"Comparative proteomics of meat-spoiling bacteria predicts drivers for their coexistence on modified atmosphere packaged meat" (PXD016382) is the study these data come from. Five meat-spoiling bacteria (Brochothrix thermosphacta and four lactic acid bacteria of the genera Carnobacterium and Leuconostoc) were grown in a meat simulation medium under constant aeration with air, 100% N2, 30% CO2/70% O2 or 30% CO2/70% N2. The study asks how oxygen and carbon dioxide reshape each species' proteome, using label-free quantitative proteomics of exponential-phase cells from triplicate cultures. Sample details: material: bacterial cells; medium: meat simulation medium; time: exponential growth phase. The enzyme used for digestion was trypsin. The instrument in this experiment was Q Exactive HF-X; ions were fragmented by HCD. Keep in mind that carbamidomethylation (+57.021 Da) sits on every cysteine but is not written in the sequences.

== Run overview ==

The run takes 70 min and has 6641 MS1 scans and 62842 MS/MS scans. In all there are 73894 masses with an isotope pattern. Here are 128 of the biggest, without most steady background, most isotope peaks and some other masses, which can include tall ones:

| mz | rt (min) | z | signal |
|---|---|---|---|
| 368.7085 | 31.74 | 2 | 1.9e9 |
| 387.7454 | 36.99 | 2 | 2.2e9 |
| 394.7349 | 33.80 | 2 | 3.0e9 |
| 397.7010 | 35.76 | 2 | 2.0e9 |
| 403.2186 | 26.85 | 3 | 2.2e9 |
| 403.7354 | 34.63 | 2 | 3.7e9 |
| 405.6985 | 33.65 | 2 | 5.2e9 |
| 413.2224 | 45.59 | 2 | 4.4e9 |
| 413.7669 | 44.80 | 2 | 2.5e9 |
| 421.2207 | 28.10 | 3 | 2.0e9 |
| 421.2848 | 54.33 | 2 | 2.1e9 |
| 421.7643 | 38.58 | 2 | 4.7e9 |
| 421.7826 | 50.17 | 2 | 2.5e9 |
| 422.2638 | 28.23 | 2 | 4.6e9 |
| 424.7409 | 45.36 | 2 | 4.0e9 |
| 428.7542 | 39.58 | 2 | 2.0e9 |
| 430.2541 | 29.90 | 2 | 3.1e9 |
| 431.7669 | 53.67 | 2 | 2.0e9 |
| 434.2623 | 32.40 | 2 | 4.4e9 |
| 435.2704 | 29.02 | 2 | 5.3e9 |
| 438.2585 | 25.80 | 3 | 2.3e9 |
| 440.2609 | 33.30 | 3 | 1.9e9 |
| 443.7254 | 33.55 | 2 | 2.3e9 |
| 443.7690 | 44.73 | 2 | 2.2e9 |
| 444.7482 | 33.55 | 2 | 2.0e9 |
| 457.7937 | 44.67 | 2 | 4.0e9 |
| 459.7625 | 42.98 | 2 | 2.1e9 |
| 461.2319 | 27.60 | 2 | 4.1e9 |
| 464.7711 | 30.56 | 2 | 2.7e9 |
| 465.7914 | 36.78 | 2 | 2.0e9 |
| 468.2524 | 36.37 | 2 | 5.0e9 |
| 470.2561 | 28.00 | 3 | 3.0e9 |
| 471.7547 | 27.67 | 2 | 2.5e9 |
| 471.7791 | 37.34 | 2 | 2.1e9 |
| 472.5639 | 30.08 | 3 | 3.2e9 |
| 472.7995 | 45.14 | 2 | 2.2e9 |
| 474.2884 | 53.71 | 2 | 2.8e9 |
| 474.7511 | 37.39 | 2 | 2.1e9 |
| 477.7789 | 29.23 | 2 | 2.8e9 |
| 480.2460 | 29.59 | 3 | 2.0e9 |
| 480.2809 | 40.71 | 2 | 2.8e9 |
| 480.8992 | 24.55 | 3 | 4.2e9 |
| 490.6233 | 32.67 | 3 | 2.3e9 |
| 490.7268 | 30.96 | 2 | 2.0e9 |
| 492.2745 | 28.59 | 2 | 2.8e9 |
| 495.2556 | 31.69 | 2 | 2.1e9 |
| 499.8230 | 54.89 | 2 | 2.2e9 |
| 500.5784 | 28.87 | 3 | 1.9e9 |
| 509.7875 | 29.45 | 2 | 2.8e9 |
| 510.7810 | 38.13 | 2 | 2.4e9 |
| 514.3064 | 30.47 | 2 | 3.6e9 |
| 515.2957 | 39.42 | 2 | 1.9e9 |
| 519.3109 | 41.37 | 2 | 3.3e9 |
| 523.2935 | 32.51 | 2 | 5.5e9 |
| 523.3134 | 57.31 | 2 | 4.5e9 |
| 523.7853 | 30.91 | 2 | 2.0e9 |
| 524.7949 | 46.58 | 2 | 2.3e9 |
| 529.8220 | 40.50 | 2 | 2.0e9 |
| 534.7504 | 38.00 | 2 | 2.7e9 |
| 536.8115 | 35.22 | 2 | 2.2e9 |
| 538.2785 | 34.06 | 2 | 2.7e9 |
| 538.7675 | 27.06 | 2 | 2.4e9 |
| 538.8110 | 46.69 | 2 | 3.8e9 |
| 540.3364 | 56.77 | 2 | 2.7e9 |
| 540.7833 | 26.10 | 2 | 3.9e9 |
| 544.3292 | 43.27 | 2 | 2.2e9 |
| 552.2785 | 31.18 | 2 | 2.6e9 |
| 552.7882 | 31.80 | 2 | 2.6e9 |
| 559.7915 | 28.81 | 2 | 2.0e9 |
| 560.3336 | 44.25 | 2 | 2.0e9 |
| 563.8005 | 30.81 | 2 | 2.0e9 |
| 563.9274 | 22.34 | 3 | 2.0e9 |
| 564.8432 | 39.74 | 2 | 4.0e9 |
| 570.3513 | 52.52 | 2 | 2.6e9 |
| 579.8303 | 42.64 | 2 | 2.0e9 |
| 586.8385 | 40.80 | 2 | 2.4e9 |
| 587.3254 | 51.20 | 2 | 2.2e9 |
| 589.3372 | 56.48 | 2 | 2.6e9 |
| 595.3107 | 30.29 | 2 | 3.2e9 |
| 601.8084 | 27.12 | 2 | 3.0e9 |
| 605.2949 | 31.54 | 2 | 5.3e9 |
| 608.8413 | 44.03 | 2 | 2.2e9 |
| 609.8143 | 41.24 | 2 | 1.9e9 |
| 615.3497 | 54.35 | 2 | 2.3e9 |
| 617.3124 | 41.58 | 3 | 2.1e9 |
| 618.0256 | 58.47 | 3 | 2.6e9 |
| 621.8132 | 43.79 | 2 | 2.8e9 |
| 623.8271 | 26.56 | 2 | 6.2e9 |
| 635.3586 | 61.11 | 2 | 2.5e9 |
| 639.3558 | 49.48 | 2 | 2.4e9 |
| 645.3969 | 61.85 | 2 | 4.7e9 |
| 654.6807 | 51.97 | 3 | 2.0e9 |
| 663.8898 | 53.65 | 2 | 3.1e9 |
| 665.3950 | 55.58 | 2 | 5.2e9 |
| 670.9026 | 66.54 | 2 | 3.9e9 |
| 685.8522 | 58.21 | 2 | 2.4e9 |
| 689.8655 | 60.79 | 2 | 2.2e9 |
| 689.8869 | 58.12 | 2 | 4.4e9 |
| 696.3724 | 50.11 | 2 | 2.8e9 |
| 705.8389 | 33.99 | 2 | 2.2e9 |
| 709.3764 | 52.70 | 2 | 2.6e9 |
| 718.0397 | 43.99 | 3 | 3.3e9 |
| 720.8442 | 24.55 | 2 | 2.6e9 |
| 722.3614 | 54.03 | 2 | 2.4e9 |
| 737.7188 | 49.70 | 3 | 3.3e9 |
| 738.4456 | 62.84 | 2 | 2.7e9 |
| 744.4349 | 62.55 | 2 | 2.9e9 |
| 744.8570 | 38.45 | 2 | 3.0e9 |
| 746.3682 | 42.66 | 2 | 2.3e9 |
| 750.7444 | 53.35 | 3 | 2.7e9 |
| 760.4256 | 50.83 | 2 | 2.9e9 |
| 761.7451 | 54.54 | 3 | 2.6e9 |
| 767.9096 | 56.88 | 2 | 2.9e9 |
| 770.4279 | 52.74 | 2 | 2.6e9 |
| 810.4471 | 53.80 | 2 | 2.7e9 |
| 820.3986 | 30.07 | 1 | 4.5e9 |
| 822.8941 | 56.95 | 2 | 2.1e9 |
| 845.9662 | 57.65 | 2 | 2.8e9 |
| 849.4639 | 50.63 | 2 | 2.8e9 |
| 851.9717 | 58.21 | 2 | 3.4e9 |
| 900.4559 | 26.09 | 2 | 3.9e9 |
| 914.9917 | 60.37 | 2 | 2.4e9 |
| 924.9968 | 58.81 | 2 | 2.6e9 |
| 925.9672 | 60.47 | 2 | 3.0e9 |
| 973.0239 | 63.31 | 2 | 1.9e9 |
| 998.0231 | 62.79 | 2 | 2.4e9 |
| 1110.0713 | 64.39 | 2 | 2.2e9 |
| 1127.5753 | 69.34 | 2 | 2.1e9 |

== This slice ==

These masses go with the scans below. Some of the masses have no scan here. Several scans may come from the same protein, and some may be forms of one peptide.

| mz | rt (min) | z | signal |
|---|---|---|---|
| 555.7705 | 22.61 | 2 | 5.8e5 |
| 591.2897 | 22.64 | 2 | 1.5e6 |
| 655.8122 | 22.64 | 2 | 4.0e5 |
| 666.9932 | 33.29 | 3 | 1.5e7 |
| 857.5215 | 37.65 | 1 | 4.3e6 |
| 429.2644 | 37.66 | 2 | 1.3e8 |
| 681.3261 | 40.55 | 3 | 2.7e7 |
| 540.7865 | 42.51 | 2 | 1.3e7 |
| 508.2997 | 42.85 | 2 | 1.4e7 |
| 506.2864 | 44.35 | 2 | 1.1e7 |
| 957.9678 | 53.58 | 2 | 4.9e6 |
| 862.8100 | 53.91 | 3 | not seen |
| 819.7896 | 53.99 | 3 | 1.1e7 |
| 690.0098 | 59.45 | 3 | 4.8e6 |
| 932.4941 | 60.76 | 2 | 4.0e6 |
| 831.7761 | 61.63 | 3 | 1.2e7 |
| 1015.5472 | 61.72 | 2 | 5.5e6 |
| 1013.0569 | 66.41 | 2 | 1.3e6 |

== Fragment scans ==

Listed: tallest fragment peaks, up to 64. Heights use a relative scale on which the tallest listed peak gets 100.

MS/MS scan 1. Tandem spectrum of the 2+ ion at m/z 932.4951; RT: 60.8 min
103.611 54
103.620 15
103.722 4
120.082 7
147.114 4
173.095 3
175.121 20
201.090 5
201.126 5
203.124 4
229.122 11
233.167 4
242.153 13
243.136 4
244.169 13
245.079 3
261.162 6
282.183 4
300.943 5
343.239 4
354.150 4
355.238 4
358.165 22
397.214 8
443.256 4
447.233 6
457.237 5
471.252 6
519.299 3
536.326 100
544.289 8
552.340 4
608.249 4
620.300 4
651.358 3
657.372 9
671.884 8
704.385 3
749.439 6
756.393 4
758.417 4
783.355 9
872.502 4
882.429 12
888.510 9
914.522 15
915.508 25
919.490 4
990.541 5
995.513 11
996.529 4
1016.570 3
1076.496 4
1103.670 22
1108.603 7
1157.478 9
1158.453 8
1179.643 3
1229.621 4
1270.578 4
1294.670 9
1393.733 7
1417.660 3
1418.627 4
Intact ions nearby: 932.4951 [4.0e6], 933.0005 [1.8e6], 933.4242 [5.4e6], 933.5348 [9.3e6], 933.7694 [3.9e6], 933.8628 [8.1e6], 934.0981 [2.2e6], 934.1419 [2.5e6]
Best candidate: LDEIVDALIVYDQTEK
Reliability: secure, 99%
Other candidates: nothing close
Source protein: Peptide chain release factor 1 (prfA, A0AAW9K1R5)
Labelled peaks:
m/z 147.114: y1
m/z 201.126: a2
m/z 229.122: b2
m/z 358.165: b3
m/z 443.256: a4
m/z 471.252: b4
m/z 620.300: y5
m/z 756.393: b7
m/z 783.355: y6
m/z 882.429: y7
m/z 995.513: y8
m/z 1108.603: y9
m/z 1179.643: y10
m/z 1294.670: y11
m/z 1393.733: y12

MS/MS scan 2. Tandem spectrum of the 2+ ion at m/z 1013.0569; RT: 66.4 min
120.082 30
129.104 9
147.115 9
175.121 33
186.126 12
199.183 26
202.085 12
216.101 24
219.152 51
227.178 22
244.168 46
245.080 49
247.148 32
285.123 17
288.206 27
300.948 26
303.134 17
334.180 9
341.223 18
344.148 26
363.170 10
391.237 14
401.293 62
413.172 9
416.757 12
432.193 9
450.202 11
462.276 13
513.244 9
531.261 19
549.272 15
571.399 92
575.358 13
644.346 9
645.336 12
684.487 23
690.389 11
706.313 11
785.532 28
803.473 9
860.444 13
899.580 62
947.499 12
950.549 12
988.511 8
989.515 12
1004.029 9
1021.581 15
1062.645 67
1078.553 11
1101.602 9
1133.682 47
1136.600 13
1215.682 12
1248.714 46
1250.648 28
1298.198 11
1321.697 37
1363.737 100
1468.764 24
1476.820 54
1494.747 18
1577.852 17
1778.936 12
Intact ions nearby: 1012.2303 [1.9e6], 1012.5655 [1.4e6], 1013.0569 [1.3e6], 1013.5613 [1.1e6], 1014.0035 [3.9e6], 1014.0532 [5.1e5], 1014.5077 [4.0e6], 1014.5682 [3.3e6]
Best candidate: VFSNTLDDAYNTIGIILR
Reliability: probable, 90%
Other candidates: nothing close
Source protein: Replication initiator protein A (RAK27_18580, A0AAW9K7L9)
Labelled peaks:
m/z 120.082: immonium F
m/z 175.121: y1
m/z 199.183: int(II-28)
m/z 202.085: int(SN)
m/z 216.101: int(NT)
m/z 219.152: a2
m/z 227.178: int(II)
m/z 247.148: b2
m/z 285.123: int(SNT-18)
m/z 288.206: y2
m/z 303.134: int(SNT)
m/z 334.180: b3
m/z 401.293: y3
m/z 450.202: int(FSNT)
m/z 531.261: b5-18
m/z 549.272: b5
m/z 571.399: y5
m/z 644.346: b6-18
m/z 645.336: b6-17
m/z 684.487: y6
m/z 785.532: y7
m/z 899.580: y8
m/z 1062.645: y9
m/z 1133.682: y10
m/z 1248.714: y11
m/z 1363.737: y12
m/z 1476.820: y13
m/z 1778.936: y16
Another precursor seems to contribute: DEVSQFANDAFLDIAFPK, charge 2, m/z 1014.00; its peaks: y1 147.115, y2 244.168, b2 245.080, b3 344.148, y3 391.237, y4 462.276, y5 575.358, y6 690.389, b6 706.313, y7 803.473, y8 950.549, y9 1021.581, y12 1321.697, y13 1468.764

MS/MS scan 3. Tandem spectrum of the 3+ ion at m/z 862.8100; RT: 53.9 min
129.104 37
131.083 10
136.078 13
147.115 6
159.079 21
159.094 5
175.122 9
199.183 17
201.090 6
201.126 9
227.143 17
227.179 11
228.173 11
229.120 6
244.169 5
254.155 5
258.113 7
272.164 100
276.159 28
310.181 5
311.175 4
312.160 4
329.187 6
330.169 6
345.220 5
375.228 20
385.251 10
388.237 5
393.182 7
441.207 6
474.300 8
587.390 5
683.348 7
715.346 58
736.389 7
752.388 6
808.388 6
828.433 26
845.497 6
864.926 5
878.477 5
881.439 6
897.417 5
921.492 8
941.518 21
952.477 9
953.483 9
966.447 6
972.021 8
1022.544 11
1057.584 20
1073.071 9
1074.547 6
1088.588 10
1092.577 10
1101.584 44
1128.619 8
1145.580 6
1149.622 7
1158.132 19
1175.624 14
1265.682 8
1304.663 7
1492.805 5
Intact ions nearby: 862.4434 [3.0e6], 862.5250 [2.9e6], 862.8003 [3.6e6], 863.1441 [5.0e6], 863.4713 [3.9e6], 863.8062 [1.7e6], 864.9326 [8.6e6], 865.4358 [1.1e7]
Best candidate: SAILGTTTSYVVQHAPCNVLVVKE
Reliability: probable, 90%
Other candidates: nothing close
Source protein: Universal stress protein (RAK27_11550, A0AAW9K6G6)
Labelled peaks:
m/z 131.083: a2
m/z 136.078: immonium Y
m/z 159.079: b2
m/z 199.183: int(IL-28)
m/z 227.179: int(IL)
m/z 228.173: int(VK)
m/z 244.169: a3
m/z 254.155: b3-18
m/z 272.164: b3
m/z 276.159: y2
m/z 375.228: y3
m/z 385.251: b4
m/z 474.300: y4
m/z 587.390: y5
m/z 921.492: y16(2+)
m/z 972.021: y17(2+)
m/z 1022.544: y18(2+)
m/z 1057.584: y9
m/z 1073.071: y19(2+)
m/z 1092.577: y20-18(2+)
m/z 1101.584: y20(2+)
m/z 1128.619: y10
m/z 1149.622: y21-17(2+)
m/z 1158.132: y21(2+)
m/z 1265.682: y11
m/z 1492.805: y13

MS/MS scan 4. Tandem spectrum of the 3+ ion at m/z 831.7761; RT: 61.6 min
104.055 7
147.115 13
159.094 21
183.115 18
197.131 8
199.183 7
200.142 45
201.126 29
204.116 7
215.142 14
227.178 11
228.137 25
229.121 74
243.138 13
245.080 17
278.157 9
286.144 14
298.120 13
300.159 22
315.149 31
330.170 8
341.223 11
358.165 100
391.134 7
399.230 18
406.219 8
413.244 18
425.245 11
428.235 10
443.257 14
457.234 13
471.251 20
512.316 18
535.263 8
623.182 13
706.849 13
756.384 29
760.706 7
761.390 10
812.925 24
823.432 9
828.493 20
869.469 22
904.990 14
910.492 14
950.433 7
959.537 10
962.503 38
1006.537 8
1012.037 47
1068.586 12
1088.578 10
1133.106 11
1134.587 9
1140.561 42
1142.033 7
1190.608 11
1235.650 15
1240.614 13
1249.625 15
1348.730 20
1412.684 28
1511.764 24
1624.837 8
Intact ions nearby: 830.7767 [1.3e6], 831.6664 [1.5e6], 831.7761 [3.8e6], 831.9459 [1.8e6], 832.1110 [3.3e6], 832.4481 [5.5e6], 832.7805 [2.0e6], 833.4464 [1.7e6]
Compared with scan 1, this peptide measures about 629.33 Da heavier. Recurring here: scan 1's b2, b3, b4, b7 and y1. Moved by the same mass: that scan's y5 to 1249.625 (y10 here), y6 to 1412.684 (y11 here), y7 to 1511.764 (y12 here), y8 to 1624.837 (y13 here).
Best candidate: LDEIVDALIVYDQTEKLEQMK
Reliability: secure, 99%
Other candidates: nothing close
Source protein: Peptide chain release factor 1 (prfA, A0AAW9K1R5)
Labelled peaks:
m/z 104.055: immonium M
m/z 147.115: y1
m/z 199.183: int(LI-28)
m/z 201.126: a2
m/z 215.142: int(EI-28)
m/z 227.178: int(LI)
m/z 229.121: b2
m/z 243.138: int(EI)
m/z 245.080: int(DE)
m/z 278.157: y2
m/z 286.144: int(VDA)
m/z 300.159: int(DAL)
m/z 330.170: a3
m/z 358.165: b3
m/z 399.230: int(IVDA)
m/z 406.219: y3
m/z 413.244: int(DALI)
m/z 443.257: a4
m/z 457.234: int(DEIV)
m/z 471.251: b4
m/z 535.263: y4
m/z 706.849: y11(2+)
m/z 756.384: b7
m/z 812.925: y13(2+)
m/z 869.469: b8
m/z 904.990: y15(2+)
m/z 962.503: y16(2+)
m/z 1006.537: y8
m/z 1012.037: y17(2+)
m/z 1068.586: y18(2+)
m/z 1133.106: y19(2+)
m/z 1134.587: y9
m/z 1190.608: y20(2+)
m/z 1249.625: y10
m/z 1412.684: y11
m/z 1511.764: y12
m/z 1624.837: y13

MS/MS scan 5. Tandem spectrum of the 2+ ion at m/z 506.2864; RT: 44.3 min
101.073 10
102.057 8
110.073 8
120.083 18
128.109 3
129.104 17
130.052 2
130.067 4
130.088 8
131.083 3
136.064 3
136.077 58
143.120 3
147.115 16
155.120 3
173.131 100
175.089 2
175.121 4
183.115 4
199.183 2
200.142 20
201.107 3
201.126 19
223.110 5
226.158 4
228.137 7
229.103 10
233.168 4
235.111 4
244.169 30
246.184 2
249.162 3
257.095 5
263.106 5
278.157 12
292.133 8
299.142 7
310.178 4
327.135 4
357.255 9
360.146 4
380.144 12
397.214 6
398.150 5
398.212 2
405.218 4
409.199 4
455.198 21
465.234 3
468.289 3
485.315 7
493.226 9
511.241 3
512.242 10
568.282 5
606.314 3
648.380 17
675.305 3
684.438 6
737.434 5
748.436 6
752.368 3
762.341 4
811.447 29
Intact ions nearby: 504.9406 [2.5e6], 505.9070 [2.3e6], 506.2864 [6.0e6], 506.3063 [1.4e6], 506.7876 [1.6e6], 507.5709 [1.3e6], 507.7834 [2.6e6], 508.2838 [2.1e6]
Best candidate: SLYYQLPK
Reliability: secure, 99%
Other candidates: nothing close
Source protein: Replication initiator protein A (RAK27_18580, A0AAW9K7L9)
Labelled peaks:
m/z 101.073: immonium Q
m/z 129.104: y1-18
m/z 130.088: y1-17
m/z 136.077: immonium Y
m/z 147.115: y1
m/z 173.131: a2
m/z 183.115: b2-18
m/z 201.126: b2
m/z 226.158: y2-18
m/z 244.169: y2
m/z 292.133: int(YQ)
m/z 357.255: y3
m/z 405.218: int(YQL)
m/z 455.198: int(YYQ)
m/z 468.289: y4-17
m/z 485.315: y4
m/z 568.282: int(LYYQ)
m/z 648.380: y5
m/z 811.447: y6
Another precursor seems to contribute: EMHLLESYDSYK, charge 3, m/z 505.57; its peaks: y3 397.214, b4 511.241, y4 512.242, y5 675.305, y6 762.341

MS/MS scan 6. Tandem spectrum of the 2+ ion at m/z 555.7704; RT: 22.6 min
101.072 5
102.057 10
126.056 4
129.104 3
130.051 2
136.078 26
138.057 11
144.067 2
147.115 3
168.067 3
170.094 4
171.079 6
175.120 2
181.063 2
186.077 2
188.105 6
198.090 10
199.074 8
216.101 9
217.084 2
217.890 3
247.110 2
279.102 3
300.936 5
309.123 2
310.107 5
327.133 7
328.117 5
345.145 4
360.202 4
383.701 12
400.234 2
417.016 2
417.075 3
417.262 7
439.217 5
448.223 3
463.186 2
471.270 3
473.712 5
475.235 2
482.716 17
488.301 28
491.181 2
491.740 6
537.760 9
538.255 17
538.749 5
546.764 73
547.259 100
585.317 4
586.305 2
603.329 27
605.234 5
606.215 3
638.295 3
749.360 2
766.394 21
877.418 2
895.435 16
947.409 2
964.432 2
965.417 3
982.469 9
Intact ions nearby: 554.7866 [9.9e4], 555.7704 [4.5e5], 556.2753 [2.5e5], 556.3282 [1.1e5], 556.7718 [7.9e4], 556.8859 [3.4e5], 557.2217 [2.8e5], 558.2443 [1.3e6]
Best candidate: QSEYDANRK
Reliability: secure, 99%
Other candidates: nothing close
Source protein: Peptide chain release factor 1 (prfA, A0AAW9K1R5)
Labelled peaks:
m/z 101.072: a1
m/z 102.057: immonium E
m/z 129.104: y1-18
m/z 136.078: immonium Y
m/z 147.115: y1
m/z 188.105: a2
m/z 198.090: b2-18
m/z 199.074: b2-17
m/z 216.101: b2
m/z 217.084: int(SE)
m/z 279.102: int(YD)
m/z 327.133: b3-18
m/z 328.117: b3-17
m/z 345.145: b3
m/z 383.701: y6(2+)
m/z 400.234: y3-17
m/z 417.262: y3
m/z 439.217: y7-18(2+)
m/z 448.223: y7(2+)
m/z 471.270: y4-17
m/z 473.712: b8-18(2+)
m/z 482.716: b8(2+)
m/z 488.301: y4
m/z 491.181: b4-17
m/z 491.740: y8(2+)
m/z 546.764: p-18(2+)
m/z 547.259: p-17(2+)
m/z 585.317: y5-18
m/z 586.305: y5-17
m/z 603.329: y5
m/z 605.234: b5-18
m/z 606.215: b5-17
m/z 766.394: y6
m/z 895.435: y7
m/z 964.432: b8
m/z 982.469: y8

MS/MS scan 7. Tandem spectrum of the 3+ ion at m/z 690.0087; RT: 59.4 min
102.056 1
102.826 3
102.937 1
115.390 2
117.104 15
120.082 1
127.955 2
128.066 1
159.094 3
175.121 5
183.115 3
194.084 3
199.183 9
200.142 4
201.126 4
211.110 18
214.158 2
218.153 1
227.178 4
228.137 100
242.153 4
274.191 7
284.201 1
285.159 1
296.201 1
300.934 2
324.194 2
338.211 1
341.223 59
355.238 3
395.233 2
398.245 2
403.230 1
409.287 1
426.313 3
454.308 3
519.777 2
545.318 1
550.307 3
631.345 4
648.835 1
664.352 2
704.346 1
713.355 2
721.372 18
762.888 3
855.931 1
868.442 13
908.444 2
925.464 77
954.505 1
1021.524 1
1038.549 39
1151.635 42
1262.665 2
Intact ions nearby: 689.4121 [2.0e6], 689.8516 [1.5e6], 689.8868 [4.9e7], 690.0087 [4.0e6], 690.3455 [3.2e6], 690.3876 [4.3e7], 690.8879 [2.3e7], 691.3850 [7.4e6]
Best candidate: EVEWVENEVHELVEEAK
Reliability: probable, 90%
Other candidates: nothing close
Source protein: Universal stress protein (RAK27_11550, A0AAW9K6G6)
Labelled peaks:
m/z 102.056: a1
m/z 159.094: immonium W
m/z 200.142: y2-18
m/z 201.126: a2
m/z 211.110: b2-18
m/z 218.153: y2
m/z 648.835: y11(2+)
m/z 704.346: y12-18(2+)
m/z 713.355: y12(2+)
m/z 762.888: y13(2+)
m/z 855.931: y14(2+)
m/z 954.505: y8
Another precursor seems to contribute: VQLIGFGNFEVR, charge 2, m/z 689.89; its peaks: y1 175.121, b2 228.137, y2 274.191, b3 341.223, b4 454.308, y4 550.307, y5 664.352, y6 721.372, y7 868.442, y8 925.464, y9 1038.549, y10 1151.635

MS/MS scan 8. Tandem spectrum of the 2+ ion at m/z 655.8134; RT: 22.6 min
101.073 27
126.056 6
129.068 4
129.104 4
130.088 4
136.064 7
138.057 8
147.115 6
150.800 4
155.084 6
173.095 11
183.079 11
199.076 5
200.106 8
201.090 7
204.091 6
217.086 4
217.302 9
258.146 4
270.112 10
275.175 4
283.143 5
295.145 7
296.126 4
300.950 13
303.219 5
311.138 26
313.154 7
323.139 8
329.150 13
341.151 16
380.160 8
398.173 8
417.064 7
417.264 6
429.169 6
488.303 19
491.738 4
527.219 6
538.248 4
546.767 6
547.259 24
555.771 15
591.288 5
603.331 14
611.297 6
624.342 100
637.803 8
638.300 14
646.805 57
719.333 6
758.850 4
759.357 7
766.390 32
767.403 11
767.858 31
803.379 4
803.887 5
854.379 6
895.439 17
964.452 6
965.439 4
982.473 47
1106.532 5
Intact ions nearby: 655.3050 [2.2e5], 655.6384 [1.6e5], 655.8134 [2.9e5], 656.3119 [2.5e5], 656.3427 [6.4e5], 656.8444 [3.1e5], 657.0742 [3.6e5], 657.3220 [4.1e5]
Relative to scan 6, this peptide measures about 200.09 Da heavier. The two peak together, so the shorter may have broken off the longer in the ion source. Shared peaks include scan 6's y1, y3, y4, y5, y6, y7, y8 and y8(2+).
Best candidate: EAQSEYDANRK
Reliability: secure, 99%
Other candidates: nothing close
Source protein: Peptide chain release factor 1 (prfA, A0AAW9K1R5)
Labelled peaks:
m/z 101.073: immonium Q
m/z 129.104: y1-18
m/z 130.088: y1-17
m/z 147.115: y1
m/z 173.095: a2
m/z 183.079: b2-18
m/z 199.076: int(SE-18)
m/z 200.106: int(AQ)
m/z 201.090: b2
m/z 217.086: int(SE)
m/z 303.219: y2
m/z 311.138: b3-18
m/z 329.150: b3
m/z 398.173: b4-18
m/z 417.264: y3
m/z 488.303: y4
m/z 491.738: y8(2+)
m/z 527.219: b5-18
m/z 546.767: y9-18(2+)
m/z 547.259: y9-17(2+)
m/z 555.771: y9(2+)
m/z 591.288: y10(2+)
m/z 603.331: y5
m/z 646.805: p-18(2+)
m/z 766.390: y6
m/z 895.439: y7
m/z 964.452: y8-18
m/z 965.439: y8-17
m/z 982.473: y8

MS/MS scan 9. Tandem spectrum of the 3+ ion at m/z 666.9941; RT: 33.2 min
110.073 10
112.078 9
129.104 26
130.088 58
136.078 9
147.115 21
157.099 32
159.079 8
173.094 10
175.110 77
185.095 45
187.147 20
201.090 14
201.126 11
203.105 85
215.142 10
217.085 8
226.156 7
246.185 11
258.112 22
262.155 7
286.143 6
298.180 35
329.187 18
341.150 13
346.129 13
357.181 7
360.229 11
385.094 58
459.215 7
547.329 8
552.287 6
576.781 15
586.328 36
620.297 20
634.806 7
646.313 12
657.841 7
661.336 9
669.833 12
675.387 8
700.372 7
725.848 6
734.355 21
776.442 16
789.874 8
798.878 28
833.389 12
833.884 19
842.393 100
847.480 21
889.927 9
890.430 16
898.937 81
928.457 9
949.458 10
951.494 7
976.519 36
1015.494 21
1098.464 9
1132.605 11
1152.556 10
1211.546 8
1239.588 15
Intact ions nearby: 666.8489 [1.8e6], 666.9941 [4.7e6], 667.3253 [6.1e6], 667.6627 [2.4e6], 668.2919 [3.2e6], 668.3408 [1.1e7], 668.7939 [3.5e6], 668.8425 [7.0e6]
Best candidate: TTLSEEVSHSNNNPENVK
Reliability: secure, 99%
Other candidates: nothing close
Source protein: Replication initiator protein A (RAK27_18580, A0AAW9K7L9)
Labelled peaks:
m/z 110.073: immonium H
m/z 129.104: y1-18
m/z 130.088: y1-17
m/z 147.115: y1
m/z 175.110: a2
m/z 185.095: b2-18
m/z 187.147: int(TL-28)
m/z 201.126: int(LS)
m/z 203.105: b2
m/z 215.142: int(TL)
m/z 217.085: int(SE)
m/z 246.185: y2
m/z 298.180: b3-18
m/z 341.150: int(NPE)
m/z 346.129: int(SEE)
m/z 360.229: y3
m/z 459.215: int(LSEE)
m/z 576.781: y10(2+)
m/z 586.328: y5
m/z 620.297: y11(2+)
m/z 669.833: y12(2+)
m/z 700.372: y6
m/z 725.848: y13-17(2+)
m/z 734.355: y13(2+)
m/z 789.874: y14-18(2+)
m/z 798.878: y14(2+)
m/z 833.389: y15-18(2+)
m/z 833.884: y15-17(2+)
m/z 842.393: y15(2+)
m/z 889.927: y16-18(2+)
m/z 890.430: y16-17(2+)
m/z 898.937: y16(2+)
m/z 928.457: y8
m/z 949.458: y17(2+)
m/z 1015.494: y9
m/z 1152.556: y10
m/z 1239.588: y11
Another precursor seems to contribute: AEGVEATQATISR, charge 2, m/z 666.85; its peaks: b2 201.090, b3 258.112, y2 262.155, b4 357.181, y5 547.329, y6 675.387, y7 776.442, y8 847.480, y9 976.519, y11 1132.605

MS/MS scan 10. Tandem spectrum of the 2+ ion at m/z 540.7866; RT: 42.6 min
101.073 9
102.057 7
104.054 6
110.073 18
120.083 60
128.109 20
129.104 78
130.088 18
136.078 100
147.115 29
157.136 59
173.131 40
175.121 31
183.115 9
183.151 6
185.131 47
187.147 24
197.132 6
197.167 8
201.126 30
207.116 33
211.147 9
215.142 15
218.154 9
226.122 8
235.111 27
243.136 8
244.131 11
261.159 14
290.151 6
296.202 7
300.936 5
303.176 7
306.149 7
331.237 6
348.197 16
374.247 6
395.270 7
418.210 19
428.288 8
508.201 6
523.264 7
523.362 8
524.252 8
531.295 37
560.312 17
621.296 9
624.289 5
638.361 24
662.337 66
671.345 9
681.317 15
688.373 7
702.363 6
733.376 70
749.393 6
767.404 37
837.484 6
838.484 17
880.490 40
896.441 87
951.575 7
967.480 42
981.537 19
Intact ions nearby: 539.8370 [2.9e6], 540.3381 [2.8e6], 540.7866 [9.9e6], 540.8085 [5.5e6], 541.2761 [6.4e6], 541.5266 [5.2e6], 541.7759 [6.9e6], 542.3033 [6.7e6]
Best candidate: IAYAMLQDR
Reliability: secure, 99%
Other candidates: nothing close
Source protein: Replication initiator protein A (RAK27_18580, A0AAW9K7L9)
Labelled peaks:
m/z 101.073: immonium Q
m/z 104.054: immonium M
m/z 136.078: immonium Y
m/z 157.136: a2
m/z 175.121: y1
m/z 185.131: b2
m/z 290.151: y2
m/z 306.149: int(AYA)
m/z 348.197: b3
m/z 418.210: y3
m/z 531.295: y4
m/z 662.337: y5
m/z 733.376: y6
m/z 896.441: y7
m/z 967.480: y8
Another precursor seems to contribute: FSEEKVEHFNNLQDALNK, charge 4, m/z 541.28; its peaks: y1 147.115, b2 235.111, y2 261.159, y3 374.247, y5 560.312, b5 621.296, y6 688.373

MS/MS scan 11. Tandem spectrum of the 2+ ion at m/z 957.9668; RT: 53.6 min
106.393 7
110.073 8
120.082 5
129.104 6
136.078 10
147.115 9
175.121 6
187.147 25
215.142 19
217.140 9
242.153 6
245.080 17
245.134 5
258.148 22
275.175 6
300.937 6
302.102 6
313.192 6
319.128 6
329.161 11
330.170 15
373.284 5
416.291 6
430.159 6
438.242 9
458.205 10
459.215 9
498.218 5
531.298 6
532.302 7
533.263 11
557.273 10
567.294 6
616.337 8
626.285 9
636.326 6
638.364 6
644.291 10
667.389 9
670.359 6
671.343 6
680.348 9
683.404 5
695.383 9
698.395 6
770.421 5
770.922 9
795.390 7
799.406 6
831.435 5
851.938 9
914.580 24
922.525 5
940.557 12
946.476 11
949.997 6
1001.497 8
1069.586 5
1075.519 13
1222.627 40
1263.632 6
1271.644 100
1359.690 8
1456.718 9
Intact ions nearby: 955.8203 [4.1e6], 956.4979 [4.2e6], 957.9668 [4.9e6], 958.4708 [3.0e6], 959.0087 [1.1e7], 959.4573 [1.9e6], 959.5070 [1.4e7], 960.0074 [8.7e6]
Best candidate: TLDEGQPVEFEIVEGN[-17.0265]R
Reliability: favoured, 75%
Other candidates: nothing close
Source protein: Cold-shock protein (RAK27_15985, A0AAW9K8N3), if the peptide is right
Labelled peaks:
m/z 120.082: immonium F
m/z 175.121: y1
m/z 187.147: a2
m/z 215.142: b2
m/z 245.080: int(DE)
m/z 302.102: int(DEG)
m/z 329.161: y3
m/z 330.170: b3
m/z 430.159: int(DEGQ)
m/z 458.205: y4
m/z 459.215: b4
m/z 557.273: y5
m/z 626.285: b6-18
m/z 636.326: y11(2+)
m/z 644.291: b6
m/z 670.359: y6
m/z 799.406: y7
m/z 946.476: y8
m/z 1075.519: y9
m/z 1271.644: y11
m/z 1456.718: y13

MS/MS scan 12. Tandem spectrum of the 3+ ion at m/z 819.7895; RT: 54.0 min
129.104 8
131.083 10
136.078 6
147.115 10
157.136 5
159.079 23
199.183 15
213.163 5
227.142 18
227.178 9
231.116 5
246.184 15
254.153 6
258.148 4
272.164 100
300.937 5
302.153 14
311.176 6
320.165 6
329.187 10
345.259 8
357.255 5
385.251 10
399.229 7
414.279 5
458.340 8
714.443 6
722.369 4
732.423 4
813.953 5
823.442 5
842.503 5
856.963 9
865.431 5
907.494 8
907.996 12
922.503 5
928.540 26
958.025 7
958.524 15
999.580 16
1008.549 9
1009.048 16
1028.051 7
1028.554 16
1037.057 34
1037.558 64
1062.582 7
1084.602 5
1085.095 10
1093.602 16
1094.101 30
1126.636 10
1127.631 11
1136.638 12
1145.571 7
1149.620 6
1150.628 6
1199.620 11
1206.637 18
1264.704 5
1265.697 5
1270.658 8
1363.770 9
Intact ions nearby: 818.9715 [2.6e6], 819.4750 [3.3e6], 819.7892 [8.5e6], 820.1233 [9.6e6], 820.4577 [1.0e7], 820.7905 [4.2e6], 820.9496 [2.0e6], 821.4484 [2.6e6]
Compared with scan 3, the neutral mass is about 129.06 Da lighter. Shared peaks include that scan's b2, b3 and b4. Moved by the same mass: scan 3's y5 to 458.340 (y4 here), y9 to 928.540 (y8 here), y10 to 999.580 (y9 here), y11 to 1136.638 (y10 here), y13 to 1363.770 (y12 here).
Best candidate: SAILGTTTSYVVQHAPCNVLVVK
Reliability: secure, 99%
Other candidates: nothing close
Source protein: Universal stress protein (RAK27_11550, A0AAW9K6G6)
Labelled peaks:
m/z 129.104: y1-18
m/z 131.083: a2
m/z 136.078: immonium Y
m/z 147.115: y1
m/z 159.079: b2
m/z 199.183: int(IL-28)
m/z 213.163: int(VL)
m/z 227.178: int(IL)
m/z 246.184: y2
m/z 254.153: b3-18
m/z 272.164: b3
m/z 357.255: a4
m/z 385.251: b4
m/z 458.340: y4
m/z 907.494: y16(2+)
m/z 907.996: y16(2+)+i
m/z 928.540: y8
m/z 958.025: y17(2+)
m/z 958.524: y17(2+)+i
m/z 999.580: y9
m/z 1008.549: y18(2+)
m/z 1009.048: y18(2+)+i
m/z 1028.051: y19-18(2+)
m/z 1028.554: y19-17(2+)
m/z 1037.057: y19(2+)
m/z 1037.558: y19(2+)+i
m/z 1084.602: y20-18(2+)
m/z 1085.095: y20-17(2+)
m/z 1093.602: y20(2+)
m/z 1094.101: y20(2+)+i
m/z 1136.638: y10
m/z 1264.704: y11
m/z 1265.697: y11+i
m/z 1363.770: y12

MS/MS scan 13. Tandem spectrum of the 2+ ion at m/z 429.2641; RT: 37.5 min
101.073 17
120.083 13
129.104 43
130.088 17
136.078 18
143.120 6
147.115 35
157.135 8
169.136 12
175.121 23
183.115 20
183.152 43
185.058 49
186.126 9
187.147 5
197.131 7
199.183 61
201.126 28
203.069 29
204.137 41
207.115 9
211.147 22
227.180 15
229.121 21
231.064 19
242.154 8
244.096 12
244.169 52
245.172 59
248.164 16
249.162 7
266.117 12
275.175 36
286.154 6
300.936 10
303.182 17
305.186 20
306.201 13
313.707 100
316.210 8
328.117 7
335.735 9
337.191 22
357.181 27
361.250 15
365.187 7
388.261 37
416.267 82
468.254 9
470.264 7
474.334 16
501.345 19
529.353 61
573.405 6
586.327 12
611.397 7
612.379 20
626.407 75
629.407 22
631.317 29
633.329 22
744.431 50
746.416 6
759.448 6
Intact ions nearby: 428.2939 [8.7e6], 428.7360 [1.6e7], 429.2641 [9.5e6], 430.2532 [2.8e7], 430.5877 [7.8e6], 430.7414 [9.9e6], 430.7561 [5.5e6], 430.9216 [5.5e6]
Best candidate: LDQILAGK
Reliability: secure, 99%
Other candidates: nothing close
Source protein: Peptide chain release factor 1 (prfA, A0AAW9K1R5)
Labelled peaks:
m/z 101.073: immonium Q
m/z 129.104: y1-18
m/z 130.088: y1-17
m/z 147.115: y1
m/z 186.126: y2-18
m/z 201.126: a2
m/z 204.137: y2
m/z 229.121: b2
m/z 242.154: int(LAG)
m/z 275.175: y3
m/z 357.181: b3
m/z 388.261: y4
m/z 470.264: b4
m/z 501.345: y5
m/z 612.379: y6-17
m/z 629.407: y6
m/z 744.431: y7
Another precursor seems to contribute: DDPLLQR, charge 2, m/z 428.73; its peaks: y1 175.121, b2 231.064, y2 303.182, b3 328.117, y3 416.267, y4 529.353, y5 626.407

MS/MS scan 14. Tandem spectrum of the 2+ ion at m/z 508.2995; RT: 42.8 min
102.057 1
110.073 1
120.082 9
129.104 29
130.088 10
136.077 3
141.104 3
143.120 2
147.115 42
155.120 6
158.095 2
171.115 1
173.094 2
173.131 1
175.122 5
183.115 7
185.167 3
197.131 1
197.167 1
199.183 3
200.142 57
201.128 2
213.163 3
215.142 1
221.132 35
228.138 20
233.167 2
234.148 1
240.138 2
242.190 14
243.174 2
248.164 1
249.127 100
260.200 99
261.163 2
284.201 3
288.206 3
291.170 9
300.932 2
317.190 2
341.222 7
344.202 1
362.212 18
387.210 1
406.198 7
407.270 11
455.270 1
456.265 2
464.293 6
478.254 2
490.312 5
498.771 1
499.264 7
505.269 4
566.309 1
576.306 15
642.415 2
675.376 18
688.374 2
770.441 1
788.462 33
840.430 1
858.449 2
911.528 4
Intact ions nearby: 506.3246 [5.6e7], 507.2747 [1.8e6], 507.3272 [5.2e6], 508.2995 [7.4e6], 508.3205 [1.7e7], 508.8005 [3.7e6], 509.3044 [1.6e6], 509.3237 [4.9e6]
Best candidate: NILVAVDGSK
Reliability: secure, 99%
Other candidates: nothing close
Source protein: Universal stress protein (RAK27_11550, A0AAW9K6G6)
Labelled peaks:
m/z 129.104: y1-18
m/z 130.088: y1-17
m/z 147.115: y1
m/z 200.142: a2
m/z 228.138: b2
m/z 234.148: y2
m/z 284.201: int(LVA)
m/z 291.170: y3
m/z 341.222: b3
m/z 406.198: y4
m/z 505.269: y5
m/z 576.306: y6
m/z 675.376: y7
m/z 788.462: y8

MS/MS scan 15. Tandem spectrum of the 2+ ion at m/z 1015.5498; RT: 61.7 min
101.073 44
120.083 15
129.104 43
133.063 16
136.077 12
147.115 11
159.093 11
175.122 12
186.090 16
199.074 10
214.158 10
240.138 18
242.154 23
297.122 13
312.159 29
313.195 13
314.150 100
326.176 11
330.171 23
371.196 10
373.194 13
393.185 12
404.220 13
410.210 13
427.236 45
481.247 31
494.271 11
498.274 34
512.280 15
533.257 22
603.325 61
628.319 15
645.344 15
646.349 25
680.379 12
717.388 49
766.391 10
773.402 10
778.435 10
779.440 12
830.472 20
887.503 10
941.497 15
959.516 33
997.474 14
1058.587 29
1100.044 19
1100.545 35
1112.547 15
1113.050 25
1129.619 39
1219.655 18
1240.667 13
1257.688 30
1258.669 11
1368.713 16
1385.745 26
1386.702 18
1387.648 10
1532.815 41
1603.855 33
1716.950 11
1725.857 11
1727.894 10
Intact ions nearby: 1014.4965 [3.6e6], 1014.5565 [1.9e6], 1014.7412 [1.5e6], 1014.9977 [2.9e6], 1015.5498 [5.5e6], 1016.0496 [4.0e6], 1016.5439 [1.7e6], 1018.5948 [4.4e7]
Best candidate: NAQLAFQQAVEIALEQEK
Reliability: secure, 99%
Other candidates: nothing close
Source protein: Universal stress protein (RAK27_11550, A0AAW9K6G6)
Labelled peaks:
m/z 101.073: immonium Q
m/z 120.083: immonium F
m/z 129.104: y1-18
m/z 147.115: y1
m/z 186.090: b2
m/z 214.158: int(QL-28)
m/z 242.154: int(QL)
m/z 297.122: b3-17
m/z 314.150: b3
m/z 371.196: int(LEQ)
m/z 404.220: y3
m/z 410.210: b4-17
m/z 427.236: b4
m/z 481.247: b5-17
m/z 498.274: b5
m/z 628.319: b6-17
m/z 645.344: b6
m/z 646.349: y5
m/z 717.388: y6
m/z 773.402: b7
m/z 830.472: y7
m/z 941.497: y8-18
m/z 959.516: y8
m/z 1058.587: y9
m/z 1129.619: y10
m/z 1240.667: y11-17
m/z 1257.688: y11
m/z 1368.713: y12-17
m/z 1385.745: y12
m/z 1532.815: y13
m/z 1603.855: y14
m/z 1716.950: y15

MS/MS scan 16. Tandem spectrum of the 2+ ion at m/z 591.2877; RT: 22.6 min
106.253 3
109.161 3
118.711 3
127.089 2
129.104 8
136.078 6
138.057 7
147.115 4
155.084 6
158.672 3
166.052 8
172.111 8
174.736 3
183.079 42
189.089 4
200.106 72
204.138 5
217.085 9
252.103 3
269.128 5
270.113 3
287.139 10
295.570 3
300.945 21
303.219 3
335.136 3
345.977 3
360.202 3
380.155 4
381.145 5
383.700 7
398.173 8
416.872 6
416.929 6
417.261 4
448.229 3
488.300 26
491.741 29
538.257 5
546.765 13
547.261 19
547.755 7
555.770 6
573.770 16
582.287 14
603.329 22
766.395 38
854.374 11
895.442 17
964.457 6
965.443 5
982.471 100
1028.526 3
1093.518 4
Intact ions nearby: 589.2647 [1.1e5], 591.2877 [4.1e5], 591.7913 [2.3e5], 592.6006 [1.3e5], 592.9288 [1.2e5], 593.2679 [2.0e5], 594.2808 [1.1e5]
Against scan 6, this peptide measures about 71.03 Da heavier. The two peak together, so the shorter may have broken off the longer in the ion source. Shared peaks include scan 6's y3, y4, y5, y6, y6(2+), y7, y8 and y8(2+). Moved by the same mass: scan 6's b2 to 287.139 (b3 here).
Best candidate: AQSEYDANRK
Reliability: secure, 99%
Other candidates: nothing close
Source protein: Peptide chain release factor 1 (prfA, A0AAW9K1R5)
Labelled peaks:
m/z 129.104: y1-18
m/z 136.078: immonium Y
m/z 147.115: y1
m/z 172.111: a2
m/z 183.079: b2-17
m/z 189.089: int(SE-28)
m/z 200.106: b2
m/z 217.085: int(SE)
m/z 269.128: b3-18
m/z 270.113: b3-17
m/z 287.139: b3
m/z 303.219: y2
m/z 383.700: y6(2+)
m/z 398.173: b4-18
m/z 417.261: y3
m/z 488.300: y4
m/z 491.741: y8(2+)
m/z 546.765: y9-18(2+)
m/z 547.261: y9-17(2+)
m/z 555.770: y9(2+)
m/z 582.287: p-18(2+)
m/z 603.329: y5
m/z 766.395: y6
m/z 895.442: y7
m/z 964.457: y8-18
m/z 965.443: y8-17
m/z 982.471: y8

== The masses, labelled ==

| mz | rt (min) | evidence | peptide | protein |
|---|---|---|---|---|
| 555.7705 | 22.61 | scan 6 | QSEYDANRK | prfA |
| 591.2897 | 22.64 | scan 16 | AQSEYDANRK | prfA |
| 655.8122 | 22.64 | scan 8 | EAQSEYDANRK | prfA |
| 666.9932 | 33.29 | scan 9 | TTLSEEVSHSNNNPENVK | Replication initiator protein A (A0AAW9K7L9) |
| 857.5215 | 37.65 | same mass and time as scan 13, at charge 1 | LDQILAGK | prfA |
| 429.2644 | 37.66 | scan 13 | LDQILAGK | prfA |
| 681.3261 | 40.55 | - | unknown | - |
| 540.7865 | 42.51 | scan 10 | IAYAMLQDR | Replication initiator protein A (A0AAW9K7L9) |
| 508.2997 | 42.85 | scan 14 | NILVAVDGSK | Universal stress protein (A0AAW9K6G6) |
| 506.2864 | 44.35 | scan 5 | SLYYQLPK | Replication initiator protein A (A0AAW9K7L9) |
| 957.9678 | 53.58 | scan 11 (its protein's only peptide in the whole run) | TLDEGQPVEFEIVEGN[-17.0265]R (uncertain) | Cold-shock protein (A0AAW9K8N3), if the peptide is right (rests on one peptide) |
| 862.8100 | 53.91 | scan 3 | SAILGTTTSYVVQHAPCNVLVVKE | Universal stress protein (A0AAW9K6G6) |
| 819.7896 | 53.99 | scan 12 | SAILGTTTSYVVQHAPCNVLVVK | Universal stress protein (A0AAW9K6G6) |
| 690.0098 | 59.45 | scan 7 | EVEWVENEVHELVEEAK | Universal stress protein (A0AAW9K6G6) |
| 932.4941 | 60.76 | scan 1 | LDEIVDALIVYDQTEK | prfA |
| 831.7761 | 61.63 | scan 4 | LDEIVDALIVYDQTEKLEQMK | prfA |
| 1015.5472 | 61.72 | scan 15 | NAQLAFQQAVEIALEQEK | Universal stress protein (A0AAW9K6G6) |
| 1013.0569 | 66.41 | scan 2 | VFSNTLDDAYNTIGIILR | Replication initiator protein A (A0AAW9K7L9) |

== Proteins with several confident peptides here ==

- Scans 1, 4, 6, 8, 13 and 16: 6 peptides of Peptide chain release factor 1 (prfA, A0AAW9K1R5). These scans cover residues 283-293 and 327-355 of its 358 residues.
- Scans 2, 5, 9 and 10: 4 peptides of Replication initiator protein A (RAK27_18580, A0AAW9K7L9). These scans cover residues 14-21, 38-46, 147-164 and 233-250 of its 327 residues.
- Scans 3, 7, 12, 14 and 15: 5 peptides of Universal stress protein (RAK27_11550, A0AAW9K6G6). These scans cover residues 7-34, 77-93 and 138-161 of its 161 residues.